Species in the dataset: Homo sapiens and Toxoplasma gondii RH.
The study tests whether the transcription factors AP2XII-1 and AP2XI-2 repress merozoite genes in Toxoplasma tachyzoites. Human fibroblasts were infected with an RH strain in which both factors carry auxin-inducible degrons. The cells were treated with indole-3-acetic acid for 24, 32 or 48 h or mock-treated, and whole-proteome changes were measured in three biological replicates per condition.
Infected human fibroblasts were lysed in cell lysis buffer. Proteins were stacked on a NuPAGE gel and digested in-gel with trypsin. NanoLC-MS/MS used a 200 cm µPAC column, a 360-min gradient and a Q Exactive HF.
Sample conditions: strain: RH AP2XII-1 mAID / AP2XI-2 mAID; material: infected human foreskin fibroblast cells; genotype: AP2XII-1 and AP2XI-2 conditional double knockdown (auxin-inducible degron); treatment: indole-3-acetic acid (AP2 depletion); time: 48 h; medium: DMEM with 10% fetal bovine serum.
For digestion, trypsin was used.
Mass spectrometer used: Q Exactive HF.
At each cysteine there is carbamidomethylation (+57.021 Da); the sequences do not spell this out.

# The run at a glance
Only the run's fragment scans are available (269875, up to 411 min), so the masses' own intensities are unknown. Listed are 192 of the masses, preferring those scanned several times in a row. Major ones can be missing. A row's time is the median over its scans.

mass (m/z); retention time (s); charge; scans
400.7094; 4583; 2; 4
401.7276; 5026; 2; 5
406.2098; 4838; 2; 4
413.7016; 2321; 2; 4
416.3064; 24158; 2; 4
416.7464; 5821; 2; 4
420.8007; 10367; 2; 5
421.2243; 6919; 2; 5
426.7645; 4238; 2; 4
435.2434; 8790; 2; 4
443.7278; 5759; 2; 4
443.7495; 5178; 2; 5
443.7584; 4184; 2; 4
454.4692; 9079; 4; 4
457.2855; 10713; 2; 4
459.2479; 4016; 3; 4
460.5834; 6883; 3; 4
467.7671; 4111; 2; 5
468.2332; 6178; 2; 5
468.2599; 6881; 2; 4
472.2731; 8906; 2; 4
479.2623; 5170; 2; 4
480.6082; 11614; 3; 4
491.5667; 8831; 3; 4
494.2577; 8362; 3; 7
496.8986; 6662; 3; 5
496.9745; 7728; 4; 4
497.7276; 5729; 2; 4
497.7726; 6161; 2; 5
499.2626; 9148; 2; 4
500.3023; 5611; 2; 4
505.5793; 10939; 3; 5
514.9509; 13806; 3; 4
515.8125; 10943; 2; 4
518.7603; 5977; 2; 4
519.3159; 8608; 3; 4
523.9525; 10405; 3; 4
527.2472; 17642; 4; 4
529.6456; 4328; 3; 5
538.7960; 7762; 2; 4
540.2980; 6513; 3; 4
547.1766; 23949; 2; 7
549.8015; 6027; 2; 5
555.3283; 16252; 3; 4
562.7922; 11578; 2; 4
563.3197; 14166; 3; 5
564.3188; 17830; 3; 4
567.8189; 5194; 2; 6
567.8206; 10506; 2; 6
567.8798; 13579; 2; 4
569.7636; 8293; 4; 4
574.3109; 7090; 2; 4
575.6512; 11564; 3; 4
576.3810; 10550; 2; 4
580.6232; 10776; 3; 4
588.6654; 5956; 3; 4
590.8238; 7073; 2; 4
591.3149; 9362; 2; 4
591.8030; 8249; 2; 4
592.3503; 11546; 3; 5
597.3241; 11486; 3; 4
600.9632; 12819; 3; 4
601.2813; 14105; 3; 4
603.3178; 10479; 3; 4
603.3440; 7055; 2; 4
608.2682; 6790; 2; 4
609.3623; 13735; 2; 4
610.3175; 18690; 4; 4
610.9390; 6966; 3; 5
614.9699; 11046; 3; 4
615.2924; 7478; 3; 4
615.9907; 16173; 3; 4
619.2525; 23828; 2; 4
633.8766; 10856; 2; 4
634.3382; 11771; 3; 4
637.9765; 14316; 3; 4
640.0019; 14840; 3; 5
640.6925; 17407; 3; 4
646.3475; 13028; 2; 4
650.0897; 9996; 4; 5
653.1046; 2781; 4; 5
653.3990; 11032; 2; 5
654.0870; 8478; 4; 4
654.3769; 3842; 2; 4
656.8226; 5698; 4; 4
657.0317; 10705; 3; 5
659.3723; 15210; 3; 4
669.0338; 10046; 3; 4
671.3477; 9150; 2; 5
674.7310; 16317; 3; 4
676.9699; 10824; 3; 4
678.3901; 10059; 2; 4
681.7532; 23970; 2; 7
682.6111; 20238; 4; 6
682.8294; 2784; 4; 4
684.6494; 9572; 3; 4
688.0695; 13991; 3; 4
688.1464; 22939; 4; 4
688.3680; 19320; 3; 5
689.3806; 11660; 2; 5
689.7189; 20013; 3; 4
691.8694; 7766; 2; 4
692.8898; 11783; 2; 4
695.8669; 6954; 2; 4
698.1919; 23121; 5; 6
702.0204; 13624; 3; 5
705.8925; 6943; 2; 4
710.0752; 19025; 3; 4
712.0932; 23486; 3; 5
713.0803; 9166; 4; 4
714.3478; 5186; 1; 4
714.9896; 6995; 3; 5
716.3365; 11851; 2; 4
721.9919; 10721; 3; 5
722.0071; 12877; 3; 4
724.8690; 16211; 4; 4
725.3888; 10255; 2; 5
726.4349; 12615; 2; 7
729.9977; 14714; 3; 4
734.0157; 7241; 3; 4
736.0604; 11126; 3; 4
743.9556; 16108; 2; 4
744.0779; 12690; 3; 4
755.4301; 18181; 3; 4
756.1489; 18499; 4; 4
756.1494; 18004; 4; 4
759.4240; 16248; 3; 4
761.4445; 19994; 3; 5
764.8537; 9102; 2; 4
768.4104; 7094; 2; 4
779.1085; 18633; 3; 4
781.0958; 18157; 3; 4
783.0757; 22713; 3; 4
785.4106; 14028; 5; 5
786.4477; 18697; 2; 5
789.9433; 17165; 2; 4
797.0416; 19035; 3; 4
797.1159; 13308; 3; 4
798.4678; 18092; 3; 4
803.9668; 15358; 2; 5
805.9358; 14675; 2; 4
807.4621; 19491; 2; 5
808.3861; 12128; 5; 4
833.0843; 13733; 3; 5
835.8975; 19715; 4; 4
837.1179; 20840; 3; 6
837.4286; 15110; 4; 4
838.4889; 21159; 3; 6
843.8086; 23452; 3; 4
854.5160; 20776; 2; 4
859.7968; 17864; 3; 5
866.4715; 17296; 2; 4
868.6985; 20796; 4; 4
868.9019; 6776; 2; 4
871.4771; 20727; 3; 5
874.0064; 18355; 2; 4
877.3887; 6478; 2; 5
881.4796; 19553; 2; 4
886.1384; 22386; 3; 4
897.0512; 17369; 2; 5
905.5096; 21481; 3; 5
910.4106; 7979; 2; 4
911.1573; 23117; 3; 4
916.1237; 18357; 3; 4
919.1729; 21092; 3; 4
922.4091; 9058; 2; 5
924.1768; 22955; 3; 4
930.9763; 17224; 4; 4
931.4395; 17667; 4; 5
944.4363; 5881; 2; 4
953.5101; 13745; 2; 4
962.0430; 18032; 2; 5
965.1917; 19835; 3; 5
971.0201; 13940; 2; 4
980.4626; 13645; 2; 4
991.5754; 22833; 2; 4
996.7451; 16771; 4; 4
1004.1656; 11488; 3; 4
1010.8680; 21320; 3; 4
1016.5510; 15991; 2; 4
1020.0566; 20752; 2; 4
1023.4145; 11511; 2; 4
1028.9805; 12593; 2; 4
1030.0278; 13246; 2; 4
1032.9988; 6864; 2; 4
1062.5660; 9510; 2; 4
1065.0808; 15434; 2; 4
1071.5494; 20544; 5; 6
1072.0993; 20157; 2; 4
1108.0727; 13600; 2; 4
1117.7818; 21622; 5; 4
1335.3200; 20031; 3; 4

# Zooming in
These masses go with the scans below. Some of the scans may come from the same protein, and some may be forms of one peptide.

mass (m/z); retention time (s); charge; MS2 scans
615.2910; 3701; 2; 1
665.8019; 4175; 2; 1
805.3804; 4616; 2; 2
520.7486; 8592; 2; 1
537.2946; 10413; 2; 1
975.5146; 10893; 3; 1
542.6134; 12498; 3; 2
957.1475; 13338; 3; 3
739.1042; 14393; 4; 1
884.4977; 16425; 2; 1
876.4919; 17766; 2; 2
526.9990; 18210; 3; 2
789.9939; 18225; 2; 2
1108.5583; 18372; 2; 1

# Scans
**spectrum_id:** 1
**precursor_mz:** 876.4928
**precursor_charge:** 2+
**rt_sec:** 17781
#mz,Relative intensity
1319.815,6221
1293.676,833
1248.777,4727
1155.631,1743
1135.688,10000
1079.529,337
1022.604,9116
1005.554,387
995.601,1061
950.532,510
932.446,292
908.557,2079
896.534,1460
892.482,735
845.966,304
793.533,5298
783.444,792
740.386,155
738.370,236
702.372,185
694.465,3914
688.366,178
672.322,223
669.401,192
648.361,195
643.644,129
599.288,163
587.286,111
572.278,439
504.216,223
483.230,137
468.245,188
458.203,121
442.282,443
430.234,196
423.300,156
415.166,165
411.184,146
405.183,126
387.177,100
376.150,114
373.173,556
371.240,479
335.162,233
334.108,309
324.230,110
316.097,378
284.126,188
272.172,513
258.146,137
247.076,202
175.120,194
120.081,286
Shortlist:
  MDSVALLNDVPLLVPR, probability 99%
Protein: FACT complex subunit SSRP1 (TGRH88_069250, A0A7J6K3P0, Toxoplasma gondii)
Marked peaks: 175.120 y1 | 272.172 y2 | 371.240 y3 | 694.465 y6 | 793.533 y7 | 908.557 y8 | 1022.604 y9 | 1135.688 y10 | 1248.777 y11 | 1319.815 y12 | 247.076 b2 | 334.108 b3 | 504.216 b5 | 316.097 b3-H2O | 415.166 b4-H2O | 599.288 b6-H2O | 258.146 internal-SVA | 324.230 internal-PLL | 373.173 internal-DSVA | 423.300 internal-VPLL

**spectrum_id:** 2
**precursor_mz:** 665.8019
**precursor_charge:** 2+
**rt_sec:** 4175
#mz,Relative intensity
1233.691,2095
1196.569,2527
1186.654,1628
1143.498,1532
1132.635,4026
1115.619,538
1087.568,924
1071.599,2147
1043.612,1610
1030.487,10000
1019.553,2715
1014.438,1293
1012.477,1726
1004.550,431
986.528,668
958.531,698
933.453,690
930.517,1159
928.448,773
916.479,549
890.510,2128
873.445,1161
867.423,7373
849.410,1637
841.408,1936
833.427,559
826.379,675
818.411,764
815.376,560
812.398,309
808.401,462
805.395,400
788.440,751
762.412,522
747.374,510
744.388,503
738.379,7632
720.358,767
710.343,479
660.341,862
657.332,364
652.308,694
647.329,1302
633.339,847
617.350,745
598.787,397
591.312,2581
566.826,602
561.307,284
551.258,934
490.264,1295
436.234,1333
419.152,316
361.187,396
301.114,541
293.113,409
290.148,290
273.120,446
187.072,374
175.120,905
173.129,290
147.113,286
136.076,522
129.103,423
Shortlist:
  GGGEYEFTSIDR, probability 99%
Protein: FACT complex subunit SSRP1 (TGRH88_069250, A0A7J6K3P0, Toxoplasma gondii)
Marked peaks: 175.120 y1 | 290.148 y2 | 490.264 y4 | 591.312 y5 | 738.379 y6 | 867.423 y7 | 1030.487 y8 | 301.114 b4 | 273.120 y2-NH3 | 849.410 y7-H2O | 1012.477 y8-H2O | 187.072 internal-GE | 293.113 internal-EY | 136.076 imm. Y

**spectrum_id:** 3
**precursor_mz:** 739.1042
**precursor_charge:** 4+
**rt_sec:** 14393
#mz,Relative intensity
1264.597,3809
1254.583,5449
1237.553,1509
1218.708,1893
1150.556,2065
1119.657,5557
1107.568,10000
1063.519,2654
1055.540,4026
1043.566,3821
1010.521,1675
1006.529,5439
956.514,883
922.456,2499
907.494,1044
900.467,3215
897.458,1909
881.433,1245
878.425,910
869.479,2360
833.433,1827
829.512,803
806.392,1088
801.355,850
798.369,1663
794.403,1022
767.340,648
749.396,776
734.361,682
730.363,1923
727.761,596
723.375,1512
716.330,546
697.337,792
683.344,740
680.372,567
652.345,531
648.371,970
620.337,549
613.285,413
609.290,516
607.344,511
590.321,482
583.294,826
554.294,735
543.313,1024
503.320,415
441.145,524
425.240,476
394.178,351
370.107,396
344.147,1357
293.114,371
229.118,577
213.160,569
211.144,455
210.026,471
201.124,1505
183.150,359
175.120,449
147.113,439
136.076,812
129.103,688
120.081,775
Shortlist:
  GGGEYEFTSIDRNEYKPLVDFLM[Oxidation]EK, probability 60%
Protein: FACT complex subunit SSRP1 (TGRH88_069250, A0A7J6K3P0, Toxoplasma gondii), if the peptide is right
Marked peaks: 147.113 y1 | 683.344 y5 | 798.369 y6 | 1010.521 y8 | 1107.568 y9 | 554.294 y9²⁺ | 129.103 y1-H2O | 120.081 imm. F | 136.076 imm. Y

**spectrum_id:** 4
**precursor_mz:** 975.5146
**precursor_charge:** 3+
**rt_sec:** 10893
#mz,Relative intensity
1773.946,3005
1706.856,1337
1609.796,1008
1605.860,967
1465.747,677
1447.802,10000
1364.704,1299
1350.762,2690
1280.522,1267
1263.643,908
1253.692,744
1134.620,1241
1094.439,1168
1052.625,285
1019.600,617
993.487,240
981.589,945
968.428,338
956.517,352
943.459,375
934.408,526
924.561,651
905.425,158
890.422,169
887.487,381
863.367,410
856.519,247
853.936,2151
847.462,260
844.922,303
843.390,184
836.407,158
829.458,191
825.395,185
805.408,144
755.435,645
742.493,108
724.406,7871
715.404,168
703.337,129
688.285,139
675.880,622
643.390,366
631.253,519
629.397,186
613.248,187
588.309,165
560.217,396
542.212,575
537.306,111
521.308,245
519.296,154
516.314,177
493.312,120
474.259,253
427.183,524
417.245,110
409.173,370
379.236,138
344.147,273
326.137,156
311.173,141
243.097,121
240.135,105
Shortlist:
  [Acetyl]-AETTDAPAAAPLPASAPPGGSAGPAIALGNIR, probability 90%
Protein: FACT complex subunit SSRP1 (TGRH88_069250, A0A7J6K3P0, Toxoplasma gondii)
Marked peaks: 643.390 y6 | 924.561 y9 | 981.589 y10 | 1052.625 y11 | 1253.692 y14 | 1350.762 y15 | 675.880 y15²⁺ | 1447.802 y16 | 724.406 y16²⁺ | 1605.860 y18 | 1773.946 y20 | 887.487 y20²⁺ | 243.097 b2 | 344.147 b3 | 560.217 b5 | 631.253 b6 | 715.404 y16-H2O²⁺ | 326.137 b3-H2O | 427.183 b4-H2O | 542.212 b5-H2O | 613.248 b6-H2O | 240.135 internal-APA | 311.173 internal-APAA | 379.236 internal-APLP | 521.308 internal-PAAAPL | 537.306 internal-PLPASA

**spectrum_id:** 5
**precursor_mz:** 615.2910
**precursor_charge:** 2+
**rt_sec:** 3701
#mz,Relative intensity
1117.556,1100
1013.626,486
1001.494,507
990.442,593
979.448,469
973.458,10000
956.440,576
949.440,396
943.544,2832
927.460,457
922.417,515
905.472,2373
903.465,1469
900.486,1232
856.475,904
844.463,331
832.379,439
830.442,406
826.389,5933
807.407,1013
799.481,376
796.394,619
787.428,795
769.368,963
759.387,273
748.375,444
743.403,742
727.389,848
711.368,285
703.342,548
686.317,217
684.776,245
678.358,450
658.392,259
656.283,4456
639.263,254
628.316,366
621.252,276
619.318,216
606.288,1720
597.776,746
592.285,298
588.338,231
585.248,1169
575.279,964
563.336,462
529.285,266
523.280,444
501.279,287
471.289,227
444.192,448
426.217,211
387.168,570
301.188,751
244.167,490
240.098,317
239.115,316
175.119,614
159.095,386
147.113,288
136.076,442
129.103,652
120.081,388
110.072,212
Shortlist:
  QQFGIACSYR, probability 99%
Protein: FACT complex subunit SSRP1 (TGRH88_069250, A0A7J6K3P0, Toxoplasma gondii)
Marked peaks: 175.119 y1 | 585.248 y4 | 656.283 y5 | 769.368 y6 | 826.389 y7 | 973.458 y8 | 639.263 y5-NH3 | 956.440 y8-NH3 | 239.115 b2-H2O | 240.098 b2-NH3 | 387.168 b3-NH3 | 444.192 b4-NH3 | 628.316 b6-NH3 | 606.288 prec-H2O²⁺ | 120.081 imm. F | 136.076 imm. Y

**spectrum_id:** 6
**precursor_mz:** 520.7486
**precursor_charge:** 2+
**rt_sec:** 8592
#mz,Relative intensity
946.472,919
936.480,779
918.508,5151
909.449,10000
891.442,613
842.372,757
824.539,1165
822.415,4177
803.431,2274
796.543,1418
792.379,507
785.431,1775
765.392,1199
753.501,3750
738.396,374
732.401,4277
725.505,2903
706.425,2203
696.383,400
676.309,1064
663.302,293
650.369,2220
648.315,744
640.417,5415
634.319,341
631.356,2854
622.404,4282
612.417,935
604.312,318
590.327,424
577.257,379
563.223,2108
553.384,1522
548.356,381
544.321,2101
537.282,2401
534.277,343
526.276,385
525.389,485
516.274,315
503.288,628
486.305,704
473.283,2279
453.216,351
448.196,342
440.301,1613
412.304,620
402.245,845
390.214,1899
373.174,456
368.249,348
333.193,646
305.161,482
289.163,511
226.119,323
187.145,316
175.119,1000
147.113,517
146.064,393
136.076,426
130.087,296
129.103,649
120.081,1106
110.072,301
Shortlist:
  MSGDLFGWK, probability 99%
Protein: FACT complex subunit SSRP1 (TGRH88_069250, A0A7J6K3P0, Toxoplasma gondii)
Marked peaks: 147.113 y1 | 333.193 y2 | 390.214 y3 | 537.282 y4 | 650.369 y5 | 765.392 y6 | 822.415 y7 | 909.449 y8 | 129.103 y1-H2O | 130.087 y1-NH3 | 891.442 y8-H2O | 373.174 internal-SGDL | 120.081 imm. F
Another precursor seems to contribute: RAVILSLATSAAIGGR [z=3] - 175.119 y1 | 289.163 y3 | 402.245 y4 | 440.301 b4 | 473.283 y5 | 544.321 y6 | 553.384 b5 | 631.356 y7 | 640.417 b6 | 732.401 y8 | 753.501 b7 | 824.539 b8

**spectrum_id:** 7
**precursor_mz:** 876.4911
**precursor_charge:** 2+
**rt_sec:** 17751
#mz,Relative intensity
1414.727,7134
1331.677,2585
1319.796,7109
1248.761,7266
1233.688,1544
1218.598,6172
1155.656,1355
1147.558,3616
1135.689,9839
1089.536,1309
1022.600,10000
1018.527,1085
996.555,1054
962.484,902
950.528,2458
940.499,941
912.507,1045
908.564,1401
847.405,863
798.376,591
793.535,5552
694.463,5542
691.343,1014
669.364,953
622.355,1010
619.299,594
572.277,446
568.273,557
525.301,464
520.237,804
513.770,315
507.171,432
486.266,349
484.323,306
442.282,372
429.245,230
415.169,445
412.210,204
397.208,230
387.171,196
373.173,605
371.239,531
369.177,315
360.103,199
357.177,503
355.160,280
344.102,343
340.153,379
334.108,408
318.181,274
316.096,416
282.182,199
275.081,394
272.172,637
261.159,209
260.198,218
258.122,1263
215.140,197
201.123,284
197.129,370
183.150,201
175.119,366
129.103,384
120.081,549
Same precursor as scan 1. The peaks in common include scan 1's y3, y6, y7, y8, y9, y10, y11 and y12.
Shortlist:
  MDSVALLNDVPLLVPR, probability 99%
Protein: FACT complex subunit SSRP1 (TGRH88_069250, A0A7J6K3P0, Toxoplasma gondii)
Marked peaks: 175.119 y1 | 272.172 y2 | 371.239 y3 | 484.323 y4 | 694.463 y6 | 793.535 y7 | 908.564 y8 | 1022.600 y9 | 1135.689 y10 | 1248.761 y11 | 1319.796 y12 | 334.108 b3 | 316.096 b3-H2O | 415.169 b4-H2O | 197.129 internal-VP | 373.173 internal-DSVA

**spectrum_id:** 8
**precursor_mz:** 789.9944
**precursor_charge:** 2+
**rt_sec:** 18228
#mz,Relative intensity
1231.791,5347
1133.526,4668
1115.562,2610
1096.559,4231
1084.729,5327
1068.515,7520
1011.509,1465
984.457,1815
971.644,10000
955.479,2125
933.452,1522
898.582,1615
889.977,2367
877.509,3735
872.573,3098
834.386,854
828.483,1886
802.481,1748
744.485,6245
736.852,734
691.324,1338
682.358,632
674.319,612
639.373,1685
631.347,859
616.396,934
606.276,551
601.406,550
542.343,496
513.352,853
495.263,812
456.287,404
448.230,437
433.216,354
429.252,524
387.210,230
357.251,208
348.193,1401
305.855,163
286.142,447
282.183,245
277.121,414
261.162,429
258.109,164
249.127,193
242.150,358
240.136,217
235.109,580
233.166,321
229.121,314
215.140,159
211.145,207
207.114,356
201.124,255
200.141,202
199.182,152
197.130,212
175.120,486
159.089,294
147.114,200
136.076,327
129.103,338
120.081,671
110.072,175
Shortlist:
  SFLFIVKPVIFIR, probability 99%
Protein: FACT complex subunit SSRP1 (TGRH88_069250, A0A7J6K3P0, Toxoplasma gondii)
Marked peaks: 175.120 y1 | 744.485 y6 | 872.573 y7 | 971.644 y8 | 1084.729 y9 | 1231.791 y10 | 616.396 y10²⁺ | 235.109 b2 | 348.193 b3 | 495.263 b4 | 207.114 a2 | 120.081 imm. F

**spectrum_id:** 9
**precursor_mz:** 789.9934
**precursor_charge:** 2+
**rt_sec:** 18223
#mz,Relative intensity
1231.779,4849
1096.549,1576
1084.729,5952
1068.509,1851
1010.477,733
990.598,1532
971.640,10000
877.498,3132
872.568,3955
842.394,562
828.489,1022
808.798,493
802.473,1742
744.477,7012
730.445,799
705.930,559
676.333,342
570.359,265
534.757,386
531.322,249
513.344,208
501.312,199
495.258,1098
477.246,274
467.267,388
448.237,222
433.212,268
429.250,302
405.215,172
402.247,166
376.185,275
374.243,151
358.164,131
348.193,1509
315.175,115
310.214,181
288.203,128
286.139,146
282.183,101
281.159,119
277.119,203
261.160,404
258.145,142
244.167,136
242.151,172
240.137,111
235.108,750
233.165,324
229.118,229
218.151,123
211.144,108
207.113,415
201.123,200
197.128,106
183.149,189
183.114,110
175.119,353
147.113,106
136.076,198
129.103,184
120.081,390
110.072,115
Same precursor as scan 8 and at about the same time. Recurring here: scan 8's b3, b4, y1, y6, y7, y8, y9 and y10.
Shortlist:
  SFLFIVKPVIFIR, probability 99%
Protein: FACT complex subunit SSRP1 (TGRH88_069250, A0A7J6K3P0, Toxoplasma gondii)
Marked peaks: 175.119 y1 | 288.203 y2 | 744.477 y6 | 872.568 y7 | 971.640 y8 | 1084.729 y9 | 1231.779 y10 | 235.108 b2 | 348.193 b3 | 495.258 b4 | 531.322 y4-NH3 | 477.246 b4-H2O | 207.113 a2 | 467.267 a4 | 197.128 internal-PV | 233.165 internal-FL-CO | 261.160 internal-FL | 310.214 internal-PVI | 374.243 internal-LFI | 120.081 imm. F

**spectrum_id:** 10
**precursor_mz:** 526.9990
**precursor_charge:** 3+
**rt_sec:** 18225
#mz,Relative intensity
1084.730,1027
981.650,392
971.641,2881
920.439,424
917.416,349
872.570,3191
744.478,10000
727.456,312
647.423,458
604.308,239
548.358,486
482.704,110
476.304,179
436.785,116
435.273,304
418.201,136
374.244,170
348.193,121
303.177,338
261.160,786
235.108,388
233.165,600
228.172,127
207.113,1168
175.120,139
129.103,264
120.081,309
The same neutral mass as scan 8, in a different charge state and at about the same time. Recurring here: scan 8's b2, b3, y1, y6, y7, y8 and y9.
Shortlist:
  SFLFIVKPVIFIR, probability 99%
Protein: FACT complex subunit SSRP1 (TGRH88_069250, A0A7J6K3P0, Toxoplasma gondii)
Marked peaks: 175.120 y1 | 435.273 y3 | 548.358 y4 | 647.423 y5 | 744.478 y6 | 872.570 y7 | 436.785 y7²⁺ | 971.641 y8 | 1084.730 y9 | 235.108 b2 | 348.193 b3 | 727.456 y6-NH3 | 207.113 a2 | 228.172 internal-VK | 233.165 internal-FL-CO | 261.160 internal-FL | 374.244 internal-LFI | 120.081 imm. F

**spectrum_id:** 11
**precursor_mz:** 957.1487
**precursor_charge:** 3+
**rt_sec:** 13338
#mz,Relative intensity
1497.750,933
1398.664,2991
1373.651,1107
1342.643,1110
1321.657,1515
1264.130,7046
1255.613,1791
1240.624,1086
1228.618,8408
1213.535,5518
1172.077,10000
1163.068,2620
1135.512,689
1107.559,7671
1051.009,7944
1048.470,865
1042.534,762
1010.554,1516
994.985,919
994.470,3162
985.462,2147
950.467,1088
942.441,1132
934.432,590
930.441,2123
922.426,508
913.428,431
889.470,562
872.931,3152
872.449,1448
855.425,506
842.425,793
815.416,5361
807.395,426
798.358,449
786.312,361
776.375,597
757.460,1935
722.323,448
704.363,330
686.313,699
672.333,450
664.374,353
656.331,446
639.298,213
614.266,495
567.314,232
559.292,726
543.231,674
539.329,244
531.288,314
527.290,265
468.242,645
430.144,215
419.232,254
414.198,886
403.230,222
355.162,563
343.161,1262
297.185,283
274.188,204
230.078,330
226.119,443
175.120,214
Shortlist:
  NDLAIELIQDDTRDQQEDQLLEVR, probability 99%
Protein: FACT complex subunit SSRP1 (TGRH88_069250, A0A7J6K3P0, Toxoplasma gondii)
Marked peaks: 175.120 y1 | 274.188 y2 | 403.230 y3 | 757.460 y6 | 815.416 y13²⁺ | 872.931 y14²⁺ | 930.441 y15²⁺ | 994.470 y16²⁺ | 1051.009 y17²⁺ | 1107.559 y18²⁺ | 1172.077 y19²⁺ | 1228.618 y20²⁺ | 1264.130 y21²⁺ | 230.078 b2 | 343.161 b3 | 414.198 b4 | 527.290 b5 | 656.331 b6 | 1010.554 b9 | 1497.750 b13 | 985.462 y16-H2O²⁺ | 1163.068 y19-H2O²⁺ | 1255.613 y21-NH3²⁺ | 639.298 b6-NH3 | 1048.470 b18-NH3²⁺

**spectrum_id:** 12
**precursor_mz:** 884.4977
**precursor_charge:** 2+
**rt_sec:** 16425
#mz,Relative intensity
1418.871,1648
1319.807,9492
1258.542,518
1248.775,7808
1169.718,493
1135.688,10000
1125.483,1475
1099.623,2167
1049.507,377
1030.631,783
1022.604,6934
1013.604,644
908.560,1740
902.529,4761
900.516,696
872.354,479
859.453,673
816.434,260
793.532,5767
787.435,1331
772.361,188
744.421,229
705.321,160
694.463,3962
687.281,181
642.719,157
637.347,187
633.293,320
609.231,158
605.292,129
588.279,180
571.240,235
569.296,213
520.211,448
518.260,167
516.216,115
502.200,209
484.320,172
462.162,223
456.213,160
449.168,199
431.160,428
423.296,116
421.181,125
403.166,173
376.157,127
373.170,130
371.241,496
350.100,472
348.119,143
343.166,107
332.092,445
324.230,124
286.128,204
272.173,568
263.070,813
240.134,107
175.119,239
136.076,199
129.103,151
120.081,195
Against scan 1, this peptide measures about 16.01 Da heavier. Recurring here: scan 1's y3, y6, y7, y8, y9, y10, y11 and y12.
Shortlist:
  M[Oxidation]DSVALLNDVPLLVPR, probability 90%
Protein: FACT complex subunit SSRP1 (TGRH88_069250, A0A7J6K3P0, Toxoplasma gondii)
Marked peaks: 175.119 y1 | 272.173 y2 | 371.241 y3 | 484.320 y4 | 694.463 y6 | 793.532 y7 | 908.560 y8 | 1022.604 y9 | 1135.688 y10 | 1248.775 y11 | 1319.807 y12 | 1418.871 y13 | 263.070 b2 | 350.100 b3 | 449.168 b4 | 520.211 b5 | 633.293 b6 | 332.092 b3-H2O | 431.160 b4-H2O | 456.213 b5-CH4SO | 502.200 b5-H2O | 569.296 b6-CH4SO | 324.230 internal-PLL | 373.170 internal-DSVA | 423.296 internal-VPLL

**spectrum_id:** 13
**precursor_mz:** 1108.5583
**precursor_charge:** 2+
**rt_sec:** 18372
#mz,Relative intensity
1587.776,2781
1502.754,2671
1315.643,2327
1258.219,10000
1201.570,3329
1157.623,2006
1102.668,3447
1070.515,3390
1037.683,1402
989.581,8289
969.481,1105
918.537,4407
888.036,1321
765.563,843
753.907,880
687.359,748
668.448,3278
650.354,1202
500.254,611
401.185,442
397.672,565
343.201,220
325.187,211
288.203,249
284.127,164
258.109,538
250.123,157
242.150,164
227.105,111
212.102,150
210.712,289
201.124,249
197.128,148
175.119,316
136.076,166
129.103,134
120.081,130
Shortlist:
  AADIVSASWIMTGFDAYQLR as its M+1 isotope, probability 90%
Protein: FACT complex subunit SSRP1 (TGRH88_069250, A0A7J6K3P0, Toxoplasma gondii)
Marked peaks: 175.119 y1 | 288.203 y2 | 969.481 y8 | 1070.515 y9 | 1201.570 y10 | 1587.776 y13 | 258.109 b3 | 120.081 imm. F | 136.076 imm. Y

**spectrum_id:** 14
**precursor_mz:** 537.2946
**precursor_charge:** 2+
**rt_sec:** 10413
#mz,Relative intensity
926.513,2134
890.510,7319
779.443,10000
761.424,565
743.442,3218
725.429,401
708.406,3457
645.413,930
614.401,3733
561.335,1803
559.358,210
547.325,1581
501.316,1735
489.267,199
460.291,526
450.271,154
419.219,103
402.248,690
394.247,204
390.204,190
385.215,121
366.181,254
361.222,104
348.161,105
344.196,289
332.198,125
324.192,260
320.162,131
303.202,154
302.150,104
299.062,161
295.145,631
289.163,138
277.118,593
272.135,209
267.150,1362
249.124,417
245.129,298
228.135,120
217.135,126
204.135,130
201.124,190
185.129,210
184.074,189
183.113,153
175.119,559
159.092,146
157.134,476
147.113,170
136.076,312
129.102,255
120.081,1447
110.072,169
Shortlist:
  FFAFTVSVR, probability 99%
Protein: FACT complex subunit SSRP1 (TGRH88_069250, A0A7J6K3P0, Toxoplasma gondii)
Marked peaks: 175.119 y1 | 361.222 y3 | 460.291 y4 | 561.335 y5 | 708.406 y6 | 779.443 y7 | 926.513 y8 | 295.145 b2 | 366.181 b3 | 344.196 y3-NH3 | 267.150 a2 | 183.113 internal-TV-H2O | 201.124 internal-TV | 249.124 internal-FT | 302.150 internal-AFT-H2O | 320.162 internal-AFT | 120.081 imm. F
Another precursor seems to contribute: AIFEIVLNR [z=2] - 185.129 b2 | 289.163 y2 | 332.198 b3 | 402.248 y3 | 501.316 y4 | 614.401 y5 | 743.442 y6 | 890.510 y7

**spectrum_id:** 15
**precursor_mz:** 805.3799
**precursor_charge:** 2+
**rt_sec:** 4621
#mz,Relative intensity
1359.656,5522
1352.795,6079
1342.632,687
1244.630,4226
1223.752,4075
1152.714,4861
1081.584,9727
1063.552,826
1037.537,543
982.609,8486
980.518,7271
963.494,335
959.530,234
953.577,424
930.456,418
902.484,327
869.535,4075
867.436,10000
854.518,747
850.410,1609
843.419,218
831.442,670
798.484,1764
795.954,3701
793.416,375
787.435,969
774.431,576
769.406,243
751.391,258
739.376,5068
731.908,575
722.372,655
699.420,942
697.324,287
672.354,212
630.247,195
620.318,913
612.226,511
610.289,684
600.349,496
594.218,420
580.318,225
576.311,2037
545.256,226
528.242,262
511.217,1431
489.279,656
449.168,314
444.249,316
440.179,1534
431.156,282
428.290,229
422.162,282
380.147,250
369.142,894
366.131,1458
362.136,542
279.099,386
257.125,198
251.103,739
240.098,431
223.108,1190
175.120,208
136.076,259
Shortlist:
  SYDYTIQYSSINR, probability 99%
Protein: FACT complex subunit SSRP1 (TGRH88_069250, A0A7J6K3P0, Toxoplasma gondii)
Marked peaks: 175.120 y1 | 489.279 y4 | 576.311 y5 | 739.376 y6 | 867.436 y7 | 980.518 y8 | 1244.630 y10 | 1359.656 y11 | 251.103 b2 | 366.131 b3 | 630.247 b5 | 850.410 y7-NH3 | 963.494 y8-NH3 | 1063.552 y9-H2O | 1342.632 y11-NH3 | 612.226 b5-H2O | 223.108 a2 | 279.099 internal-YD | 362.136 internal-DYT-H2O | 380.147 internal-DYT | 136.076 imm. Y
Another precursor seems to contribute: FHQAVSVPAPVDCTAGPPPGPPGR [z=3] - 580.318 y6 | 769.406 b7 | 774.431 y8 | 902.484 y10

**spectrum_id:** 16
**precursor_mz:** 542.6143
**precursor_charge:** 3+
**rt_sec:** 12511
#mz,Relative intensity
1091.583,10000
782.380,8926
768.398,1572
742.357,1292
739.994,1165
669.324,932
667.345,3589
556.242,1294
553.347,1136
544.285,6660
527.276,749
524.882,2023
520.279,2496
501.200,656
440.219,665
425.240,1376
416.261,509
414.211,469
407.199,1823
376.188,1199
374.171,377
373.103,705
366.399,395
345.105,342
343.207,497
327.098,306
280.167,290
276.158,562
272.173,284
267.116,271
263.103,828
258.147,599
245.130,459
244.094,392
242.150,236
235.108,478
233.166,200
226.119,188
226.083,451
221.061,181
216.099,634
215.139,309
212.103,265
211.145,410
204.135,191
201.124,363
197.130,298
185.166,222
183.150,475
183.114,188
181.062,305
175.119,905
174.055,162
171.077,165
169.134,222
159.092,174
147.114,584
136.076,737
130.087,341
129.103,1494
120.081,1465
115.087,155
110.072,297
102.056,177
Shortlist:
  NEYKPLVDFLMEK, probability 99%
Protein: FACT complex subunit SSRP1 (TGRH88_069250, A0A7J6K3P0, Toxoplasma gondii)
Marked peaks: 147.114 y1 | 276.158 y2 | 407.199 y3 | 520.279 y4 | 667.345 y5 | 782.380 y6 | 1091.583 y9 | 244.094 b2 | 129.103 y1-H2O | 130.087 y1-NH3 | 258.147 y2-H2O | 226.083 b2-H2O | 216.099 a2 | 183.150 internal-PL-CO | 211.145 internal-PL | 235.108 internal-DF-CO | 263.103 internal-DF | 376.188 internal-DFL | 425.240 internal-PLVD | 102.056 imm. E | 120.081 imm. F | 136.076 imm. Y

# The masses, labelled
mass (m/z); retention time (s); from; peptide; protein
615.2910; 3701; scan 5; QQFGIACSYR; FACT complex subunit SSRP1 (A0A7J6K3P0)
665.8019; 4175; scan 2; GGGEYEFTSIDR; FACT complex subunit SSRP1 (A0A7J6K3P0)
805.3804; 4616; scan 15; SYDYTIQYSSINR; FACT complex subunit SSRP1 (A0A7J6K3P0)
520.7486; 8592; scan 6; MSGDLFGWK; FACT complex subunit SSRP1 (A0A7J6K3P0)
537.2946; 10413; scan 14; FFAFTVSVR; FACT complex subunit SSRP1 (A0A7J6K3P0)
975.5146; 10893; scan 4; [Acetyl]-AETTDAPAAAPLPASAPPGGSAGPAIALGNIR; FACT complex subunit SSRP1 (A0A7J6K3P0)
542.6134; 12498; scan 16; NEYKPLVDFLMEK; FACT complex subunit SSRP1 (A0A7J6K3P0)
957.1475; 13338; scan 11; NDLAIELIQDDTRDQQEDQLLEVR; FACT complex subunit SSRP1 (A0A7J6K3P0)
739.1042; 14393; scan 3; GGGEYEFTSIDRNEYKPLVDFLM[Oxidation]EK (uncertain); FACT complex subunit SSRP1 (A0A7J6K3P0), if the peptide is right
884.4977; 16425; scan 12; M[Oxidation]DSVALLNDVPLLVPR; FACT complex subunit SSRP1 (A0A7J6K3P0)
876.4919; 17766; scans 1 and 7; MDSVALLNDVPLLVPR; FACT complex subunit SSRP1 (A0A7J6K3P0)
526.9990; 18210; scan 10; SFLFIVKPVIFIR; FACT complex subunit SSRP1 (A0A7J6K3P0)
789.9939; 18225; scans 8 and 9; SFLFIVKPVIFIR; FACT complex subunit SSRP1 (A0A7J6K3P0)
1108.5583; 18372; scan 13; AADIVSASWIMTGFDAYQLR as its M+1 isotope; FACT complex subunit SSRP1 (A0A7J6K3P0)

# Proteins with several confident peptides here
- Scans 1, 2, 4, 5, 6, 7, 8, 9, 10, 11, 12, 13, 14, 15 and 16: 11 peptides of FACT complex subunit SSRP1 (TGRH88_069250, A0A7J6K3P0, Toxoplasma gondii). These scans cover residues 2-33, 45-53, 65-84, 169-192, 225-240, 258-270, 363-372, 384-396 and 416-449 of its 539 residues. Scan 3 may belong here too.